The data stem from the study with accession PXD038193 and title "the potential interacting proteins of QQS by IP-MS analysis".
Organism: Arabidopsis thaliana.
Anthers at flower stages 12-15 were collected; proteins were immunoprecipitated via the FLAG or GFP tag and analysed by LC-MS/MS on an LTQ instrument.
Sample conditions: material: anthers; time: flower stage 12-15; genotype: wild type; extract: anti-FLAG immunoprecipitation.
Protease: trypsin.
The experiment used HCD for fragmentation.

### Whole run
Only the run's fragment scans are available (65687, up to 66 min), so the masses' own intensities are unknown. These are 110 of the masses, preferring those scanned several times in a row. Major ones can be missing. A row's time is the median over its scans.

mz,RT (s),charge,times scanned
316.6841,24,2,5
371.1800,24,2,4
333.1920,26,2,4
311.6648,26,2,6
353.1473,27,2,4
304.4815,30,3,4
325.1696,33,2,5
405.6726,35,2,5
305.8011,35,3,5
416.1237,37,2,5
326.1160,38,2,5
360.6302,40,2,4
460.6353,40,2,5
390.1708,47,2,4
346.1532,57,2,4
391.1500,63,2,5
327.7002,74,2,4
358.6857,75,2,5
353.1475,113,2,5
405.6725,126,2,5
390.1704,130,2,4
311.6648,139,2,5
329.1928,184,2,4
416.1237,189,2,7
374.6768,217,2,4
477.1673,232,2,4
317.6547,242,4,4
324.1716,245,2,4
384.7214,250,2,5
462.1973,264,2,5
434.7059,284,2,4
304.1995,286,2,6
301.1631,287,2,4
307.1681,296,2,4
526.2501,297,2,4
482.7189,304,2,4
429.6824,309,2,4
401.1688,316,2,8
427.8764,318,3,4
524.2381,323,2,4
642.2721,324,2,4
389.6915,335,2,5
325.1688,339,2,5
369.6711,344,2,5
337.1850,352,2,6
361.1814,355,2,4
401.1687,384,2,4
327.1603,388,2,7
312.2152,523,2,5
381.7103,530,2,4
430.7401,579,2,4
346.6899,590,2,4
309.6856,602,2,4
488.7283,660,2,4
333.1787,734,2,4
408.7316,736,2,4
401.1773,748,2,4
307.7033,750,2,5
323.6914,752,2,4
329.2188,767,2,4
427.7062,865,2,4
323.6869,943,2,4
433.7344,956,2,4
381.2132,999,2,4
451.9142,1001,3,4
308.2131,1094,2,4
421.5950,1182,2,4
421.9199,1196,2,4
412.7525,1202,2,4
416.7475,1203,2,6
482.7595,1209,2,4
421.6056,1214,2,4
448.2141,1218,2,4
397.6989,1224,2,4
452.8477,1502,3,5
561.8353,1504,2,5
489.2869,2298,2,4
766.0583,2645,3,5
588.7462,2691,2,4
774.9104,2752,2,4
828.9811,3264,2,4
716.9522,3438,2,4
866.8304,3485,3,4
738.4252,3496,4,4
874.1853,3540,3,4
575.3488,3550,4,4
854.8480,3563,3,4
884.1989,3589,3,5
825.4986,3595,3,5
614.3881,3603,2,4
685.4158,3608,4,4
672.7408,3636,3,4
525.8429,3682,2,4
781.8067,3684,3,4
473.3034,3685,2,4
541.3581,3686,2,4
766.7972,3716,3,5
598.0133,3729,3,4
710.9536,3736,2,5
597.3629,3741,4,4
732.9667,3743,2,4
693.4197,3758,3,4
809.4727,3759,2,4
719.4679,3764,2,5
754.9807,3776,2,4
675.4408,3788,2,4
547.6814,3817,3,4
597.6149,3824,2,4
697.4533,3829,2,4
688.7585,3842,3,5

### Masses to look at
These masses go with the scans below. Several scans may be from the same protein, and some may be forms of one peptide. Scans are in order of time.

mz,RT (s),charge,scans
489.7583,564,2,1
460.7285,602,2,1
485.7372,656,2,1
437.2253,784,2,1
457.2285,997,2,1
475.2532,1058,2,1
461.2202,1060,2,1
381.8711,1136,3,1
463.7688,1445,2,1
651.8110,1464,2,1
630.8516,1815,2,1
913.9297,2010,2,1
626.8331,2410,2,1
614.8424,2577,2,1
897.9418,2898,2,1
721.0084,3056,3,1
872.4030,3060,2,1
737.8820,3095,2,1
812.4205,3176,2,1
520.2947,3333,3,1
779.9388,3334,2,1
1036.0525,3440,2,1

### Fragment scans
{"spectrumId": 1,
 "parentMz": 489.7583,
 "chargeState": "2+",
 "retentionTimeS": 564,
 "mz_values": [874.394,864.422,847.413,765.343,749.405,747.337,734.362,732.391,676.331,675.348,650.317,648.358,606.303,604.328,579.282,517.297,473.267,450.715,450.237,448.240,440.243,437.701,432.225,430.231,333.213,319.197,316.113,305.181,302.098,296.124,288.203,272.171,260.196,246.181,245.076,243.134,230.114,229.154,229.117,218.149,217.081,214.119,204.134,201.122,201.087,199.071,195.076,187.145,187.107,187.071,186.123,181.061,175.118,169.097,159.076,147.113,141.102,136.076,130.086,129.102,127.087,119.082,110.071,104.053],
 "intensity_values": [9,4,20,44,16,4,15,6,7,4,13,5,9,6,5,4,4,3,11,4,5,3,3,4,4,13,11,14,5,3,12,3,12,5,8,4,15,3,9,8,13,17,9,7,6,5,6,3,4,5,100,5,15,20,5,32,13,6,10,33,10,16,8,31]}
Fragment matches: {"y1 +K": 147.113, "y2 +V": 246.181, "y3 +S": 333.213, "y4 +D": 448.240, "y6 +SI": 648.358, "y7 +T": 749.405, "b2 +TQ": 230.114, "y1-H2O": 129.102, "y1-NH3": 130.086, "y2-NH3": 229.154, "y4-H2O": 430.231}
Matches:
- TQTSIDSVK (90%)
Source protein: glucan endo-1,3-beta-D-glucosidase (AXX17_At3g50020, A0A178VAF7)
Likely co-fragmented peptide: NVDAEMTAK, charge 2, m/z 489.73; its peaks: b2 214.119, y2 218.149, y3 319.197, y4 450.237, y5 579.282, y6 650.317, y7 765.343

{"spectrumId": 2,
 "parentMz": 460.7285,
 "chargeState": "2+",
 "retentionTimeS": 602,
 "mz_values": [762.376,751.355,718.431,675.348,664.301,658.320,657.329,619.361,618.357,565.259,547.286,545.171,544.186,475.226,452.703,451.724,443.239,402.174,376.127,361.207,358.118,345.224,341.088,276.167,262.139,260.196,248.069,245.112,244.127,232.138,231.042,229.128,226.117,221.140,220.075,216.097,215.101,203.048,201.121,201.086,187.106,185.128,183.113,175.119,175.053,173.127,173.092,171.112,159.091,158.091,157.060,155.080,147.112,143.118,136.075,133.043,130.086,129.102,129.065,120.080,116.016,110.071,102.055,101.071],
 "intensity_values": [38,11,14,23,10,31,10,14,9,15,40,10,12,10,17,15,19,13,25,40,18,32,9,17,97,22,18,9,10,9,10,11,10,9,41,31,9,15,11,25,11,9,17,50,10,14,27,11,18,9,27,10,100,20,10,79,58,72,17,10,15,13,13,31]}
Fragment matches: {"y1 +K": 147.112, "y2 +L": 260.196, "y1-H2O": 129.102, "y1-NH3": 130.086, "b5-H2O": 544.186, "b5-NH3": 545.171, "a1": 101.071, "a2": 158.091, "parent-H2O++": 451.724, "imm C(cam)": 133.043}
Matches:
- QGC[+57.0215]TDVLK (35%)
Source protein: Serine/threonine-protein phosphatase 2A 65 kDa regulatory subunit A alpha isoform (PP2AA1, Q38845), if the peptide is right

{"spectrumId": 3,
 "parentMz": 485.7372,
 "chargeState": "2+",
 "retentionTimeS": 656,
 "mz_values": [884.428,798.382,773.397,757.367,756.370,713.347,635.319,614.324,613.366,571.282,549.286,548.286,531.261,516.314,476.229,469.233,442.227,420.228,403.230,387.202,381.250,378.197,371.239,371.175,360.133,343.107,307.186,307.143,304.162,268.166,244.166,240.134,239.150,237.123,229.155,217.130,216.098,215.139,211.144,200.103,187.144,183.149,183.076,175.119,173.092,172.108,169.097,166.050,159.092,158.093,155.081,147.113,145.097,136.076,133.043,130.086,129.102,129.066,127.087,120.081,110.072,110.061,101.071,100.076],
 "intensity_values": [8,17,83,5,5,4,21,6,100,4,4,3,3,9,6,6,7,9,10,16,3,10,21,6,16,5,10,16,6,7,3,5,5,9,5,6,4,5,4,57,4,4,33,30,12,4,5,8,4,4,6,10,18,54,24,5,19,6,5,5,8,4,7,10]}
Fragment matches: {"y1 +K": 147.113, "y2 +C[+57.0215]": 307.143, "y3 +L": 420.228, "y4 +Q": 548.286, "y5 +S": 635.319, "y6 +Y": 798.382, "b2 +AT": 173.092, "y1-H2O": 129.102, "y1-NH3": 130.086, "y4-NH3": 531.261, "b2-H2O": 155.081, "a2": 145.097, "imm Q": 101.071, "imm C(cam)": 133.043, "imm Y": 136.076}
Matches:
- ATYSQLC[+57.0215]K (99%)
Source protein: Serine/threonine-protein phosphatase 2A 65 kDa regulatory subunit A alpha isoform (PP2AA1, Q38845)

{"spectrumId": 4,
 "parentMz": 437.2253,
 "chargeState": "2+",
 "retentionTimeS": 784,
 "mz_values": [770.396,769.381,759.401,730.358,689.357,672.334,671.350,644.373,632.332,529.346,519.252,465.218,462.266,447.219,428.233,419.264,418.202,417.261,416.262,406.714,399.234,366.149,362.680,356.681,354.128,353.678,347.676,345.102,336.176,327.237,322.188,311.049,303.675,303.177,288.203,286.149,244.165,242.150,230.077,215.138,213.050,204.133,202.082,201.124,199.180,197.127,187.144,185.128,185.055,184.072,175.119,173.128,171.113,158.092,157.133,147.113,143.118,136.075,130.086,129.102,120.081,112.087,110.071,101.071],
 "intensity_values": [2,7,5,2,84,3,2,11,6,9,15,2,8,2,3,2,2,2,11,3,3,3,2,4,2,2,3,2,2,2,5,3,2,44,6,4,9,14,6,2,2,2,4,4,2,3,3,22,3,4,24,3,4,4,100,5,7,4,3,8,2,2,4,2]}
Fragment matches: {"y1 +R": 175.119, "y2 +L": 288.203, "y3 +Q": 416.262, "y4 +I": 529.346, "y5 +D": 644.373, "y6 +D": 759.401, "b2 +ND": 230.077, "b3 +D": 345.102, "y1-NH3": 158.092, "y3-NH3": 399.234, "b2-NH3": 213.050, "a2": 202.082, "imm Q": 101.071, "imm R-NH3": 112.087}
Matches:
- NDDIQLR (99%)
Source protein: Serine/threonine-protein phosphatase 2A 65 kDa regulatory subunit A alpha isoform (PP2AA1, Q38845) (or a close relative)

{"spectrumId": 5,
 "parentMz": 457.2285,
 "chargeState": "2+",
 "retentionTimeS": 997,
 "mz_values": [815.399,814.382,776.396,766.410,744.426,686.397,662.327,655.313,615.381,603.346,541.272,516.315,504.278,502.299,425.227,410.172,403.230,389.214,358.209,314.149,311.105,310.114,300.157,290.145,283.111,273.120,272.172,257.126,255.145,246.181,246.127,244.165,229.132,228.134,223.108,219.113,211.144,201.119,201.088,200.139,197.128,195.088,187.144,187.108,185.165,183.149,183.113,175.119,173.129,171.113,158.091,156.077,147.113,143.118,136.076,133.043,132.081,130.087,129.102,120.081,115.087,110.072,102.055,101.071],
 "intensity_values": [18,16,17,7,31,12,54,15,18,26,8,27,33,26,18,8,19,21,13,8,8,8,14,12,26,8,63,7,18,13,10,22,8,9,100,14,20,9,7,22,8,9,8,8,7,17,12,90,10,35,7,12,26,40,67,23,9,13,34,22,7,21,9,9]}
Fragment matches: {"y1 +R": 175.119, "y2 +D": 290.145, "y3 +L": 403.230, "y4 +T": 504.278, "y5 +V": 603.346, "y6 +Y": 766.410, "b2 +M[+15.9949]Y": 311.105, "b3 +V": 410.172, "y1-NH3": 158.091, "y2-NH3": 273.120, "a2": 283.111, "parent-CH4SO++": 425.227, "imm Y": 136.076}
Matches:
- M[+15.9949]YVTLDR (99%)
Source protein: 2,3-bisphosphoglycerate-independent phosphoglycerate mutase 1 (PGM1, O04499)
Likely co-fragmented peptide: VAEVIVER, charge 2, m/z 457.77; its peaks: b2 171.113, b3 300.157, y4 516.315, y5 615.381, y6 744.426

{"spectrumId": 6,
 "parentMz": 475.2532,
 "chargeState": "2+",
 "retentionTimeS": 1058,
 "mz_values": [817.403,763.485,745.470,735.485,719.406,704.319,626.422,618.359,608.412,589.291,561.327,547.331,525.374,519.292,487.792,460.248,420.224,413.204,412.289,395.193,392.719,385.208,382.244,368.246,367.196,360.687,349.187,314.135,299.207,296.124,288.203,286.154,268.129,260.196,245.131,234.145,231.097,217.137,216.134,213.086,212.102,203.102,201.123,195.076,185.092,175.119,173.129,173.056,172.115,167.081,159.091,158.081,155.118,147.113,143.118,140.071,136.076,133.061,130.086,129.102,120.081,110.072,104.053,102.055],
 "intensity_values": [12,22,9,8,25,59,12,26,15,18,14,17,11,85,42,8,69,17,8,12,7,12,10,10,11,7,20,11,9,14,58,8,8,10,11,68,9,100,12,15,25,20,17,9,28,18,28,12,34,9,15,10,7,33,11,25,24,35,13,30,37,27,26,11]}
Fragment matches: {"y1 +K": 147.113, "y2 +S": 234.145, "y3 +W": 420.224, "y4 +V": 519.292, "y5 +V": 618.359, "y6 +T": 719.406, "b2 +ET": 231.097, "y1-H2O": 129.102, "y1-NH3": 130.086, "y2-H2O": 216.134, "b2-H2O": 213.086, "b3-H2O": 314.135, "b4-H2O": 413.204, "a1": 102.055, "a2": 203.102, "imm W": 159.091}
Matches:
- ETTVVWSK (99%)
Source protein: Glycerol kinase (GLPK, Q9M8L4)

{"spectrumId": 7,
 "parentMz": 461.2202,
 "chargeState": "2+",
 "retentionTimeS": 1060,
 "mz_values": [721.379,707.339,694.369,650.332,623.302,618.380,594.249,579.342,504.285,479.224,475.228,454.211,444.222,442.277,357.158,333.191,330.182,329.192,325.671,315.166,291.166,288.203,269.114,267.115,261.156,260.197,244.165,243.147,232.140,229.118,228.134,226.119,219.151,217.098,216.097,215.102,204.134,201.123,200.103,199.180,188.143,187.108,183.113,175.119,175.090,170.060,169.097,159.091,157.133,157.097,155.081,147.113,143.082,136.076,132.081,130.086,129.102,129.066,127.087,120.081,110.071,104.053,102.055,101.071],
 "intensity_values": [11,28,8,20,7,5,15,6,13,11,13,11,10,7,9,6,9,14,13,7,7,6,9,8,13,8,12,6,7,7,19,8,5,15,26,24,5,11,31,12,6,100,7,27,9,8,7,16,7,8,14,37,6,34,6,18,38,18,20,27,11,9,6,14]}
Fragment matches: {"y1 +K": 147.113, "y2 +N": 261.156, "y4 +SM": 479.224, "y5 +D": 594.249, "y6 +L": 707.339, "b2 +DV": 215.102, "y1-H2O": 129.102, "y1-NH3": 130.086, "y2-H2O": 243.147, "a2": 187.108, "imm M": 104.053}
Matches:
- DVLDSMNK (99%)
Source protein: Glycerol kinase (GLPK, Q9M8L4)

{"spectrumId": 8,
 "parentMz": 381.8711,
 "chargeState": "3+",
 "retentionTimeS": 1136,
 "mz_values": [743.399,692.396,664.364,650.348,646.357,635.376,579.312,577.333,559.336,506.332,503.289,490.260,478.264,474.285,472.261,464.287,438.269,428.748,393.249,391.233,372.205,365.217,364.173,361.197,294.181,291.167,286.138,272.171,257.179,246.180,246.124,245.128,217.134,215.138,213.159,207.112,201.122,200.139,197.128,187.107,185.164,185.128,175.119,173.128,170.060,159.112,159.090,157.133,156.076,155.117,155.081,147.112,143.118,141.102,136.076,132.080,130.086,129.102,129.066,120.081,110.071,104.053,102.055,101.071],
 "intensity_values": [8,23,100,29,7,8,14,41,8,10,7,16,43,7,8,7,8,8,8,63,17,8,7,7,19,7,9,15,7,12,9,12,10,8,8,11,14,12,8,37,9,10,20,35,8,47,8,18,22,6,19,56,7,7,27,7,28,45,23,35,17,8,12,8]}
Fragment matches: {"y1 +R": 175.119, "y2 +P": 272.171, "y4++ +LK": 257.179, "y6 +DD": 743.399, "y6++": 372.205, "y7++ +L": 428.748, "y8++ +S": 472.261, "a1": 102.055}
Matches:
- EASLDDLKPR (90%)
Source protein: hypothetical protein (AT9943_LOCUS10765, A0A7G2EHR6)

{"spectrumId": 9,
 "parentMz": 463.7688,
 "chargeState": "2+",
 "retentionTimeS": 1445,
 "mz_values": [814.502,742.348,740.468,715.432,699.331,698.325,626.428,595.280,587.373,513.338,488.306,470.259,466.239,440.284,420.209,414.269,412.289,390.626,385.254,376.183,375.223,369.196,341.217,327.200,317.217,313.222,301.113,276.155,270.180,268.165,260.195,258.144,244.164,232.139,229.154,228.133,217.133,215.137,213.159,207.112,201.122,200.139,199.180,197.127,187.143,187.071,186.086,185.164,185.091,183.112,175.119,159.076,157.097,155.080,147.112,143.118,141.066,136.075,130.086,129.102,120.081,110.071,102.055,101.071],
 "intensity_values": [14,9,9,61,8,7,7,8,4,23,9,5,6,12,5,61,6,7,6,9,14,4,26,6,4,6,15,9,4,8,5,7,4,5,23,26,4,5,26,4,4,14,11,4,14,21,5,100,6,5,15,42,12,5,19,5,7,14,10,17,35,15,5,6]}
Fragment matches: {"y1 +K": 147.112, "y2 +I": 260.195, "y3 +G": 317.217, "y4 +P": 414.269, "y5 +V": 513.338, "y6 +I": 626.428, "y7 +N": 740.468, "b2 +DA": 187.071, "b3 +N": 301.113, "y1-H2O": 129.102, "y1-NH3": 130.086, "a2": 159.076, "internal PGI": 268.165, "internal NIV": 327.200}
Matches:
- DANIVPGIK (99%)
Source protein: Fructose-bisphosphate aldolase 3, chloroplastic (FBA3, Q9ZU52)
Likely co-fragmented peptide: IVGAVLVEK, charge 2, m/z 464.30; its peaks: b2 213.159, b3 270.180, y2 276.155, b4 341.217, y3 375.223, b5 440.284, y4 488.306, y5 587.373, y7 715.432, y8 814.502

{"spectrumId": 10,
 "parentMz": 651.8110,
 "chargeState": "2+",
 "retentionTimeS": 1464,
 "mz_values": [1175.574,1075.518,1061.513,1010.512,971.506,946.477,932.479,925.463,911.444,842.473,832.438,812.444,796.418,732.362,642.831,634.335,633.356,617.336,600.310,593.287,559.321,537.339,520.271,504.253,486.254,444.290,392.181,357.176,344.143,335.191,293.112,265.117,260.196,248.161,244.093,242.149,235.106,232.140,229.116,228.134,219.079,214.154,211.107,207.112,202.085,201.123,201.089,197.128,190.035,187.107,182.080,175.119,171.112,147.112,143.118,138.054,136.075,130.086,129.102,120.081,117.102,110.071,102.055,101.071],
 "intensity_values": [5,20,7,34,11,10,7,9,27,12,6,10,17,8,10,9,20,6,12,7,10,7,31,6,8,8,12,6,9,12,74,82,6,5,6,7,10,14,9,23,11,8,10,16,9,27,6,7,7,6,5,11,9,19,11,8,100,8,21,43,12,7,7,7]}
Fragment matches: {"y1 +K": 147.112, "y2 +T": 248.161, "y3 +S": 335.191, "y5 +GQ": 520.271, "y6 +L": 633.356, "y7 +Y": 796.418, "y8 +D": 911.444, "y9 +V": 1010.512, "b2 +YE": 293.112, "b3 +V": 392.181, "y1-H2O": 129.102, "y1-NH3": 130.086, "a2": 265.117, "internal LG-CO": 143.118, "internal LG": 171.112, "internal EV-CO": 201.123, "internal EV-H2O": 211.107, "internal EV": 229.116, "internal EVD": 344.143, "imm Q": 101.071, "imm E": 102.055, "imm Y": 136.075}
Matches:
- YEVDYLGQSTK (99%)
Source protein: Uncharacterized protein At5g48960; K19E20.8 (K19E20.8, Q8W4J4)

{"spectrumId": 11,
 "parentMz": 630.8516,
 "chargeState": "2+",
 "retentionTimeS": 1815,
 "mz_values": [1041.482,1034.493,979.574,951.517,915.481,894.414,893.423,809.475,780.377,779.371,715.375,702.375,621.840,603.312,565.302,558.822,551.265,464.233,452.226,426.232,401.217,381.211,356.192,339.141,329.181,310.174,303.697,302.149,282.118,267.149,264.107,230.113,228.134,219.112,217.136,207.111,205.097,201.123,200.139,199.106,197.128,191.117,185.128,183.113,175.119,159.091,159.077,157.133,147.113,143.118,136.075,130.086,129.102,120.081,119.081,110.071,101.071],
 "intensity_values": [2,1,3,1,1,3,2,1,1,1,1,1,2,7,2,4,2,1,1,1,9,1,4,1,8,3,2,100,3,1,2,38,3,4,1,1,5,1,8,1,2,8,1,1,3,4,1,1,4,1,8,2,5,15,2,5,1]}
Fragment matches: {"y1 +K": 147.113, "y2 +Y": 310.174, "y3 +A": 381.211, "y7": 809.475, "y9 +GL": 979.574, "y10++ +H": 558.822, "b3 +SGH": 282.118, "b4 +G": 339.141, "b5 +L": 452.226, "b6 +L": 565.302, "b10": 951.517, "y1-H2O": 129.102, "y1-NH3": 130.086, "b3-H2O": 264.107, "parent-H2O++": 621.840, "imm H": 110.071, "imm Y": 136.075}
Matches:
- SGHGLLTTLAYK (90%)
Source protein: Glycerol kinase (GLPK, Q9M8L4)

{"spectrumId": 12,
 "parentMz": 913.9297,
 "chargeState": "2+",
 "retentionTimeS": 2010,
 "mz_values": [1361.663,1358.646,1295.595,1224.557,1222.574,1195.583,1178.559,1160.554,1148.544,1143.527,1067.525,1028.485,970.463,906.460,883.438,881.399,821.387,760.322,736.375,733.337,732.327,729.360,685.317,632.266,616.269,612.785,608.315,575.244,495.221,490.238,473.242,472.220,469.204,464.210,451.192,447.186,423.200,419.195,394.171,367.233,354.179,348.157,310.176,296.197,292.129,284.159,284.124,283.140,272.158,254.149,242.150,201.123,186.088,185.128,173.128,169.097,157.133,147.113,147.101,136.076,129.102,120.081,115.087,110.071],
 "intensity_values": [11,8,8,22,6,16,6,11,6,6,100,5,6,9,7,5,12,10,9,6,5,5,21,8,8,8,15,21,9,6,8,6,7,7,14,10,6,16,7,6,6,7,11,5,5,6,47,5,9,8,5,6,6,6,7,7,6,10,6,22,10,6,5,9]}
Fragment matches: {"y1 +K": 147.113, "y3 +C[+57.0215]S": 394.171, "y4 +T": 495.221, "y5 +I": 608.315, "y8 +GSE": 881.399, "y11 +PVM[+15.9949]": 1224.557, "y11++": 612.785, "y12 +A": 1295.595, "b2 +AI": 185.128, "b3 +S": 272.158, "y1-H2O": 129.102, "y11-CH4SO": 1160.554, "b3-H2O": 254.149, "b4-H2O": 367.233, "a2": 157.133}
Matches:
- AISLM[+15.9949]APVM[+15.9949]GSEITC[+57.0215]SK (90%)
Source protein: Serine/threonine-protein phosphatase 2A 65 kDa regulatory subunit A alpha isoform (PP2AA1, Q38845)

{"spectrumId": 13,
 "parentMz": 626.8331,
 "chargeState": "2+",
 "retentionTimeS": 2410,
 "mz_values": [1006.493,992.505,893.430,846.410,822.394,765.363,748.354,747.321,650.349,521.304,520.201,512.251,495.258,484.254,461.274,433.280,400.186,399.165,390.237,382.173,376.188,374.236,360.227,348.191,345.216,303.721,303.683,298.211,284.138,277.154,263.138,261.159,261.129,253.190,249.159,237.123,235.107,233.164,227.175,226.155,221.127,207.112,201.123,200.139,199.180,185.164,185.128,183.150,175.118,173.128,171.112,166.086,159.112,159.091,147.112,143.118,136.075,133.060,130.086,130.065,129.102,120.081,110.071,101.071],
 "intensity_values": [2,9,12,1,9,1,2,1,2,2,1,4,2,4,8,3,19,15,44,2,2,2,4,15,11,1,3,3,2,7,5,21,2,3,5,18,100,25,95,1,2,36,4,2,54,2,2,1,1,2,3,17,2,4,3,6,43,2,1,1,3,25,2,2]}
Fragment matches: {"y1 +K": 147.112, "y3 +QV": 374.236, "y4 +F": 521.304, "y5 +E": 650.349, "y6 +D": 765.363, "y7 +G": 822.394, "y8 +A": 893.430, "y9 +V": 992.505, "b2 +FL": 261.159, "b3 +V": 360.227, "y1-H2O": 129.102, "y1-NH3": 130.086, "y6-NH3": 748.354, "a2": 233.164, "imm Q": 101.071, "imm F": 120.081}
Matches:
- FLVAGDEFQVK (99%)
Source protein: Topless-related protein 4 (TPR4, Q27GK7)

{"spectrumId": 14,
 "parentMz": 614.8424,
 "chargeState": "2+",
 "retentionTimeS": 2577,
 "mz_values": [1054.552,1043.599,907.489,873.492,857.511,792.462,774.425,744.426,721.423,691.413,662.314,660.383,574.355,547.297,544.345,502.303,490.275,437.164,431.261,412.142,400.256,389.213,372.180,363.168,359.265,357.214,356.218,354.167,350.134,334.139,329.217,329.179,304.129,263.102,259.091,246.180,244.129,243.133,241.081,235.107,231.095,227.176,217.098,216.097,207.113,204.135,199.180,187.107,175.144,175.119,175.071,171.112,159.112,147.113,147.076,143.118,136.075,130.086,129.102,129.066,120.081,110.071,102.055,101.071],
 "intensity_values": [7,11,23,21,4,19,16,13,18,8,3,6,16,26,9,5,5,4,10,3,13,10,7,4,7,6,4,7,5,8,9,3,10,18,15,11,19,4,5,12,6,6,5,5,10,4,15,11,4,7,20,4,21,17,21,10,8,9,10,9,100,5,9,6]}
Fragment matches: {"y1 +K": 147.113, "y3 +NQ": 389.213, "y4 +I": 502.303, "y6 +EL": 744.426, "y7 +I": 857.511, "b2 +EE": 259.091, "b3 +L": 372.180, "y1-H2O": 129.102, "y1-NH3": 130.086, "b2-H2O": 241.081, "b3-H2O": 354.167, "a1": 102.055, "a2": 231.095, "imm Q": 101.071}
Matches:
- EELIELINQK (90%)
Source protein: Uncharacterized protein At5g48960; K19E20.8 (K19E20.8, Q8W4J4)
Likely co-fragmented peptide: SSFDAFSQIVK, charge 2, m/z 614.81; its peaks: b2 175.071, y2 246.180, y3 359.265, b4 437.164, y5 574.355, y6 721.423, y7 792.462, y8 907.489, y9 1054.552

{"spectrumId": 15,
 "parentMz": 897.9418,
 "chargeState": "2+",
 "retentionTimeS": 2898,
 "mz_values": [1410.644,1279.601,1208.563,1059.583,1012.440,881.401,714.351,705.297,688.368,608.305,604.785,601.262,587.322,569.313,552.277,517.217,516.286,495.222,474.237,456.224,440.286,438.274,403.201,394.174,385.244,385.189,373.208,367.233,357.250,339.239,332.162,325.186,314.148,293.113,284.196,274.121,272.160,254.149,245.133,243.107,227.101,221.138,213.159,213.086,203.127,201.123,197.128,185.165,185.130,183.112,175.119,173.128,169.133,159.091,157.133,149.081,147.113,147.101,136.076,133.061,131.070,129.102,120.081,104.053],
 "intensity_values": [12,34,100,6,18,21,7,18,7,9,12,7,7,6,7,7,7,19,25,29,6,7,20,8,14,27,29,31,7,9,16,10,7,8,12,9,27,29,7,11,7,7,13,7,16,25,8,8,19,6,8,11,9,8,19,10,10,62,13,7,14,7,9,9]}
Relative to scan 12, this peptide measures about 31.98 Da lighter. Recurring here: that scan's b2, b3, y1, y3, y4, y5 and y8.
Fragment matches: {"y1 +K": 147.113, "y3 +C[+57.0215]S": 394.174, "y4 +T": 495.222, "y5 +I": 608.305, "y8 +GSE": 881.401, "y9 +M": 1012.440, "y11 +PV": 1208.563, "y11++": 604.785, "y12 +A": 1279.601, "y13 +M": 1410.644, "b2 +AI": 185.130, "b3 +S": 272.160, "b4 +L": 385.244, "b5 +M": 516.286, "b6 +A": 587.322, "y1-H2O": 129.102, "b3-H2O": 254.149, "b4-H2O": 367.233, "b6-H2O": 569.313, "a2": 157.133, "a4": 357.250, "internal PV-CO": 169.133, "internal IS-CO": 173.128, "internal IS-H2O": 183.112, "internal PV": 197.128, "internal IS": 201.123, "internal LM": 245.133, "internal SLM": 332.162, "internal PVMG": 385.189, "internal SLMA": 403.201, "internal PVMGSE": 601.262, "imm M": 104.053}
Matches:
- AISLMAPVMGSEITC[+57.0215]SK (99%)
Source protein: Serine/threonine-protein phosphatase 2A 65 kDa regulatory subunit A alpha isoform (PP2AA1, Q38845)

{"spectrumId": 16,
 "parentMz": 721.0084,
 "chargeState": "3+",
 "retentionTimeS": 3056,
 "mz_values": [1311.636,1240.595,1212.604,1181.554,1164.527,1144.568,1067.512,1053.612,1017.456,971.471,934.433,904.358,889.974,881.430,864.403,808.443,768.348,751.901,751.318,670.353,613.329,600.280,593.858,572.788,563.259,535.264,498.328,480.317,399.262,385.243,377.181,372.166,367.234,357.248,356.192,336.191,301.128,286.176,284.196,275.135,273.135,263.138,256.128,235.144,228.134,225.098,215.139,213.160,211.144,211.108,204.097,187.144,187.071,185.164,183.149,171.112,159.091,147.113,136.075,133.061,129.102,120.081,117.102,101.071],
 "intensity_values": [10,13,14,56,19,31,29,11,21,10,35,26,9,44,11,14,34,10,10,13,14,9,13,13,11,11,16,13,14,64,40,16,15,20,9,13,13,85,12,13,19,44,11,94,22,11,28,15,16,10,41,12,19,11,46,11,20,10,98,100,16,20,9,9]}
Fragment matches: {"y1 +K": 147.113, "y8": 934.433, "y10 +PI": 1144.568, "y10++": 572.788, "b2 +SH": 225.098, "b3 +F": 372.166, "b5 +VE": 600.280, "b8 +SC[+57.0215]G": 904.358, "y1-H2O": 129.102, "imm F": 120.081, "imm Y": 136.075}
Matches:
- SHFVESC[+57.0215]GLPISTYFSAMK (90%)
Source protein: Glycerol kinase (GLPK, Q9M8L4)

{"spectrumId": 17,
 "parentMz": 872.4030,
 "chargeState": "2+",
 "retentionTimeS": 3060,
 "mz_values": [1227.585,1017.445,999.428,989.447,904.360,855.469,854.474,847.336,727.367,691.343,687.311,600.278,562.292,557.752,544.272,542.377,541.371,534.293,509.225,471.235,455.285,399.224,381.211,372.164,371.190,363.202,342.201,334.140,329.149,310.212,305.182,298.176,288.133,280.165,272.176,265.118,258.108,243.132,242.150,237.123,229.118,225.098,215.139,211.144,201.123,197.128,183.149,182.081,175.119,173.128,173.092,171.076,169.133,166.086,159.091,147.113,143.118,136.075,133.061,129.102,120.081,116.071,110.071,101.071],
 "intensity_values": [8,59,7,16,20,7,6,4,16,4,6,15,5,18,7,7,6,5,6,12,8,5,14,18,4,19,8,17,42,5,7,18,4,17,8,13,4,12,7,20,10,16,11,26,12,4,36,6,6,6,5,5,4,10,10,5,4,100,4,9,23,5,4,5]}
Relative to scan 16, this peptide measures about 417.21 Da lighter. Shared peaks include scan 16's b2, b3, b5 and b8. Moved by the same mass: that scan's y10 to 727.367 (y6 here).
Fragment matches: {"y1 +F": 166.086, "y2 +Y": 329.149, "y6": 727.367, "b2 +SH": 225.098, "b3 +F": 372.164, "b4 +V": 471.235, "b5 +E": 600.278, "b6 +S": 687.311, "b7 +C[+57.0215]": 847.336, "b8 +G": 904.360, "b9 +L": 1017.445, "b9++": 509.225, "b10++ +P": 557.752, "b11 +I": 1227.585, "b9-H2O": 999.428, "a9": 989.447, "internal IS-CO": 173.128, "internal LP-CO": 183.149, "internal IS": 201.123, "internal LP": 211.144, "internal VE": 229.118, "internal TY-CO": 237.123, "internal TY": 265.118, "internal PIS-H2O": 280.165, "internal PIS": 298.176, "internal PIST": 399.224, "imm H": 110.071, "imm F": 120.081, "imm Y": 136.075}
Matches:
- SHFVESC[+57.0215]GLPISTYF (99%)
Source protein: Glycerol kinase (GLPK, Q9M8L4)

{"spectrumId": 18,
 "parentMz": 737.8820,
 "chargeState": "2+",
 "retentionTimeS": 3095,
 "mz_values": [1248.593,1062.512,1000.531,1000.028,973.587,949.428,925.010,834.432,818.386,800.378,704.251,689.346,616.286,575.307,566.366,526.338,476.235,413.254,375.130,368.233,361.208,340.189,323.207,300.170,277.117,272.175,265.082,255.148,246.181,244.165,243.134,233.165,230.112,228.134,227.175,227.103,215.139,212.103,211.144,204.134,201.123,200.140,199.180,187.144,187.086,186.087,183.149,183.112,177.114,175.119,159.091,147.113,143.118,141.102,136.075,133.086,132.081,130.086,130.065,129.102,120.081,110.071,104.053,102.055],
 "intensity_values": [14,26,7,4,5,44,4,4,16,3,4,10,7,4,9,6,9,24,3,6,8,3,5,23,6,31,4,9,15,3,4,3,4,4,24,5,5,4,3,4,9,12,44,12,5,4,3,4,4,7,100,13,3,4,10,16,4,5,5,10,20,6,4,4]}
Fragment matches: {"y1 +K": 147.113, "y2 +V": 246.181, "y3 +D": 361.208, "y4 +D": 476.235, "y5 +V": 575.307, "y6 +N": 689.346, "y7 +E": 818.386, "y8 +M": 949.428, "y9 +L": 1062.512, "y10 +W": 1248.593, "b2 +LL": 227.175, "b3 +W": 413.254, "b4 +L": 526.338, "y1-H2O": 129.102, "y1-NH3": 130.086, "y7-H2O": 800.378, "y10-NH3++": 616.286, "a2": 199.180, "internal LW-CO": 272.175, "internal LW": 300.170, "internal MEN": 375.130, "imm E": 102.055, "imm M": 104.053, "imm W": 159.091}
Matches:
- LLWLMENVDDVK (99%)
Source protein: Glycerol kinase (GLPK, Q9M8L4)

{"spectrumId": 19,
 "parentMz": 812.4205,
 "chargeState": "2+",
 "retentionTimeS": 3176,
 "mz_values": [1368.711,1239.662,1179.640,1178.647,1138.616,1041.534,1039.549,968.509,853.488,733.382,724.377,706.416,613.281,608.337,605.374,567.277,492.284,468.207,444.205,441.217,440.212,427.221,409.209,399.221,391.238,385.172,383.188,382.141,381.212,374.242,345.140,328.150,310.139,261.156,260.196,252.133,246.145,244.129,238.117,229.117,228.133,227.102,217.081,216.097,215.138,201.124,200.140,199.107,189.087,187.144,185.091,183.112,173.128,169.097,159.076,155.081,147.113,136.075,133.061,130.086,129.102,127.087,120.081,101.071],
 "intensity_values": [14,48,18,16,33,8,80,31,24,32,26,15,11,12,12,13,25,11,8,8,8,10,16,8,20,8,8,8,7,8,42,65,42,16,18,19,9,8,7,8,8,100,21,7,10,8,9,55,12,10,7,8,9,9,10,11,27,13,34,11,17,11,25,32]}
Fragment matches: {"y1 +K": 147.113, "y2 +L": 260.196, "y3 +M": 391.238, "y4 +T": 492.284, "y5 +L": 605.374, "y6 +T": 706.416, "y7 +F": 853.488, "y8 +D": 968.509, "y9 +A": 1039.549, "y10 +V": 1138.616, "y11 +T": 1239.662, "y12 +E": 1368.711, "y13++ +P": 733.382, "b2 +AS": 159.076, "b4 +PE": 385.172, "y1-H2O": 129.102, "y1-NH3": 130.086, "y13-H2O++": 724.377, "b3-H2O": 238.117, "b5-H2O": 468.207, "b6-H2O": 567.277, "a3": 228.133, "internal TV-CO": 173.128, "internal TV-H2O": 183.112, "internal SP": 185.091, "internal TL-CO": 187.144, "internal PE-CO": 199.107, "internal TV": 201.124, "internal TL": 215.138, "internal PE": 227.102, "internal PET-H2O": 310.139, "internal PET": 328.150, "internal PETV": 427.221, "internal PETVAD": 613.281, "imm F": 120.081}
Matches:
- ASPETVADFTLTMLK (99%)
Source protein: Fructose-bisphosphate aldolase 3, chloroplastic (FBA3, Q9ZU52)

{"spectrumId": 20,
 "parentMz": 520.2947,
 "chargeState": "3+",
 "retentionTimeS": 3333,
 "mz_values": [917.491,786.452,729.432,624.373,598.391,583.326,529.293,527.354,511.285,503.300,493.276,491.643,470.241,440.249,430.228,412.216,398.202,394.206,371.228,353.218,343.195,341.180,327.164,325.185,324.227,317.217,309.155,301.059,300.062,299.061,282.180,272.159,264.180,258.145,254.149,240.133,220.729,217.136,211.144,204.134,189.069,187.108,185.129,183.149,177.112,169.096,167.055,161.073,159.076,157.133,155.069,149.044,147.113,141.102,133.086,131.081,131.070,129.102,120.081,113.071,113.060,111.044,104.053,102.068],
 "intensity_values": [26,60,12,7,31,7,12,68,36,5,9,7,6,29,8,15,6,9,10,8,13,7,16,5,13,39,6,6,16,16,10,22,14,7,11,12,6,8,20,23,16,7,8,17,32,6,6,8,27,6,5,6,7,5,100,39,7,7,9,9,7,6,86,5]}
Fragment matches: {"y1 +K": 147.113, "y2 +G": 204.134, "y3 +L": 317.217, "y5 +PI": 527.354, "y5++": 264.180, "y6 +A": 598.391, "y7 +M": 729.432, "y8 +G": 786.452, "y9 +M": 917.491, "b2 +SA": 159.076, "b3 +L": 272.159, "b4 +A": 343.195, "b5 +S": 430.228, "b6 +V": 529.293, "y1-H2O": 129.102, "y2-NH3": 187.108, "b3-H2O": 254.149, "b4-H2O": 325.185, "b5-H2O": 412.216, "b6-H2O": 511.285, "b7-H2O": 624.373, "a2": 131.081, "internal AP-CO": 141.102, "internal AL-CO": 157.133, "internal MG-CO": 161.073, "internal AP": 169.096, "internal PI-CO": 183.149, "internal AL": 185.129, "internal MG": 189.069, "internal PI": 211.144, "internal ASV-H2O": 240.133, "internal ASV": 258.145, "internal API": 282.180, "internal PIL": 324.227, "internal LASV": 371.228, "imm M": 104.053}
Matches:
- SALASVIMGMAPILGK (99%)
Source protein: Serine/threonine-protein phosphatase 2A 65 kDa regulatory subunit A alpha isoform (PP2AA1, Q38845)

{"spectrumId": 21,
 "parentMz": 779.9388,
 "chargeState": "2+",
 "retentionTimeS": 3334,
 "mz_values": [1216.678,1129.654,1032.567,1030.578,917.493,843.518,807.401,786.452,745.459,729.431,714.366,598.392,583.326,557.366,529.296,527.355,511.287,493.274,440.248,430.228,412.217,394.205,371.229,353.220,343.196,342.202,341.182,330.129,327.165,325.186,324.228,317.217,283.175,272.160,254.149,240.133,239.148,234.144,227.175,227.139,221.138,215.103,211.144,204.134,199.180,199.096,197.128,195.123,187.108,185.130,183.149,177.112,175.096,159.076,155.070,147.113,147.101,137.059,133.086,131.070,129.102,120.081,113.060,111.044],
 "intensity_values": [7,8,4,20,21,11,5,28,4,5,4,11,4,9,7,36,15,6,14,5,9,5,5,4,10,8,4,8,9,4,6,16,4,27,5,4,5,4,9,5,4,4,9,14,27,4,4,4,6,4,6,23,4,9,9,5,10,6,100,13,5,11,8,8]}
Same neutral mass as scan 20, at another charge and at about the same time. Recurring here: that scan's y1, y2, y3, y5, y6, y7, y8 and y9.
Fragment matches: {"y1 +K": 147.113, "y2 +G": 204.134, "y3 +L": 317.217, "y5 +PI": 527.355, "y6 +A": 598.392, "y7 +M": 729.431, "y8 +G": 786.452, "y9 +M": 917.493, "y10 +I": 1030.578, "y11 +V": 1129.654, "y12 +S": 1216.678, "b2 +SA": 159.076, "b3 +L": 272.160, "b4 +A": 343.196, "b5 +S": 430.228, "b6 +V": 529.296, "y1-H2O": 129.102, "y2-NH3": 187.108, "b3-H2O": 254.149, "b4-H2O": 325.186, "b5-H2O": 412.217, "b6-H2O": 511.287, "internal PIL": 324.228, "internal LASV": 371.229}
Matches:
- SALASVIMGMAPILGK (99%)
Source protein: Serine/threonine-protein phosphatase 2A 65 kDa regulatory subunit A alpha isoform (PP2AA1, Q38845)

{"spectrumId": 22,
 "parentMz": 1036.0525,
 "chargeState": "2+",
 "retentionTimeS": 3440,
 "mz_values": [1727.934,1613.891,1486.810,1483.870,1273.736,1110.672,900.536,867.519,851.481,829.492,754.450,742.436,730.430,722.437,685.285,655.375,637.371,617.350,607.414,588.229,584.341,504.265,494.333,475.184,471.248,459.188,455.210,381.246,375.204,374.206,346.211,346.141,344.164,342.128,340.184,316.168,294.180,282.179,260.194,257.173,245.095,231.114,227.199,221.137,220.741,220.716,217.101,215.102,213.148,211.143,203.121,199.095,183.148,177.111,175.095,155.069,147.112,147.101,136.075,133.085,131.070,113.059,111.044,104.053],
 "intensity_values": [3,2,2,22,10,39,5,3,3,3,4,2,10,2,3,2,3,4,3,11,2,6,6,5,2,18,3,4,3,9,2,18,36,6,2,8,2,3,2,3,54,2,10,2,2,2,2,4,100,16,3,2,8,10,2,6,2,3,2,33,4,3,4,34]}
Fragment matches: {"y1 +K": 147.112, "y2 +L": 260.194, "y4 +DE": 504.265, "y5 +I": 617.350, "y6 +L": 730.430, "y7 +V": 829.492, "y8 +A": 900.536, "y10 +PI": 1110.672, "y11 +Y": 1273.736, "y11++": 637.371, "y13 +PL": 1483.870, "y13++": 742.436, "y15 +DE": 1727.934, "b2 +[+42.0106]-AM": 245.095, "b3 +V": 344.164, "b4 +D": 459.188, "b5 +E": 588.229, "b6 +P": 685.285, "a2": 217.101, "a3": 316.168, "internal PL-CO": 183.148, "internal MV-CO": 203.121, "internal PL": 211.143, "internal VD": 215.102, "internal MV": 231.114, "internal PIA": 282.179, "internal EPL": 340.184, "internal DEP": 342.128, "internal MVD": 346.141, "internal PLY": 374.206, "internal PIAV": 381.246, "internal DEPL": 455.210, "internal MVDE": 475.184, "internal PIAVL": 494.333, "internal PLYPI": 584.341, "internal PIAVLI": 607.414, "internal PLYPIA": 655.375, "imm M": 104.053, "imm Y": 136.075}
Matches:
- [+42.0106]-AMVDEPLYPIAVLIDELK (99%)
Source protein: Serine/threonine-protein phosphatase 2A 65 kDa regulatory subunit A alpha isoform (PP2AA1, Q38845)

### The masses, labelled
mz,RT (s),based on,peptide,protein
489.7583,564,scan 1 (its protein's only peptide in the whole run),TQTSIDSVK,"glucan endo-1,3-beta-D-glucosidase (A0A178VAF7) (rests on one peptide)"
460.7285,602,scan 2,QGC[+57.0215]TDVLK (only a guess),"PP2AA1, if the peptide is right"
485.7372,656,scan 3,ATYSQLC[+57.0215]K,PP2AA1
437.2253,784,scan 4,NDDIQLR,PP2AA1 (or a close relative)
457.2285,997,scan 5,M[+15.9949]YVTLDR,PGM1
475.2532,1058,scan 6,ETTVVWSK,GLPK
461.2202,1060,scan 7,DVLDSMNK,GLPK
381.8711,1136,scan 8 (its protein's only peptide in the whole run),EASLDDLKPR,hypothetical protein (A0A7G2EHR6) (rests on one peptide)
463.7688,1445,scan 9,DANIVPGIK,FBA3
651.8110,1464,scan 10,YEVDYLGQSTK,K19E20.8
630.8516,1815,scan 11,SGHGLLTTLAYK,GLPK
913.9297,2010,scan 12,AISLM[+15.9949]APVM[+15.9949]GSEITC[+57.0215]SK,PP2AA1
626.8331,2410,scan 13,FLVAGDEFQVK,TPR4
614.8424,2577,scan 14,EELIELINQK,K19E20.8
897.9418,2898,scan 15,AISLMAPVMGSEITC[+57.0215]SK,PP2AA1
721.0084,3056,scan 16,SHFVESC[+57.0215]GLPISTYFSAMK,GLPK
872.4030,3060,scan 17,SHFVESC[+57.0215]GLPISTYF,GLPK
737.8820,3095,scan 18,LLWLMENVDDVK,GLPK
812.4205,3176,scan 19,ASPETVADFTLTMLK,FBA3
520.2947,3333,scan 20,SALASVIMGMAPILGK,PP2AA1
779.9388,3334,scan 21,SALASVIMGMAPILGK,PP2AA1
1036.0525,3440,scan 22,[+42.0106]-AMVDEPLYPIAVLIDELK,PP2AA1

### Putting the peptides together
- Scans 3, 4, 12, 15, 20, 21 and 22: 5 peptides of Serine/threonine-protein phosphatase 2A 65 kDa regulatory subunit A alpha isoform (PP2AA1, Q38845). These scans cover residues 2-26, 166-173, 337-352 and 498-514 of its 588 residues. 1 of the peptides could also come from a close relative. Scan 2 may belong here too.
- Scans 6, 7, 11, 16, 17 and 18: 6 peptides of Glycerol kinase (GLPK, Q9M8L4). These scans cover residues 90-97, 130-160, 291-302 and 401-408 of its 522 residues.
- Scans 9 and 19: 2 peptides of Fructose-bisphosphate aldolase 3, chloroplastic (FBA3, Q9ZU52). These scans cover residues 131-139 and 274-288 of its 391 residues.
- Scans 10 and 14: 2 peptides of Uncharacterized protein At5g48960; K19E20.8 (K19E20.8, Q8W4J4). These scans cover residues 98-108 and 503-512 of its 642 residues.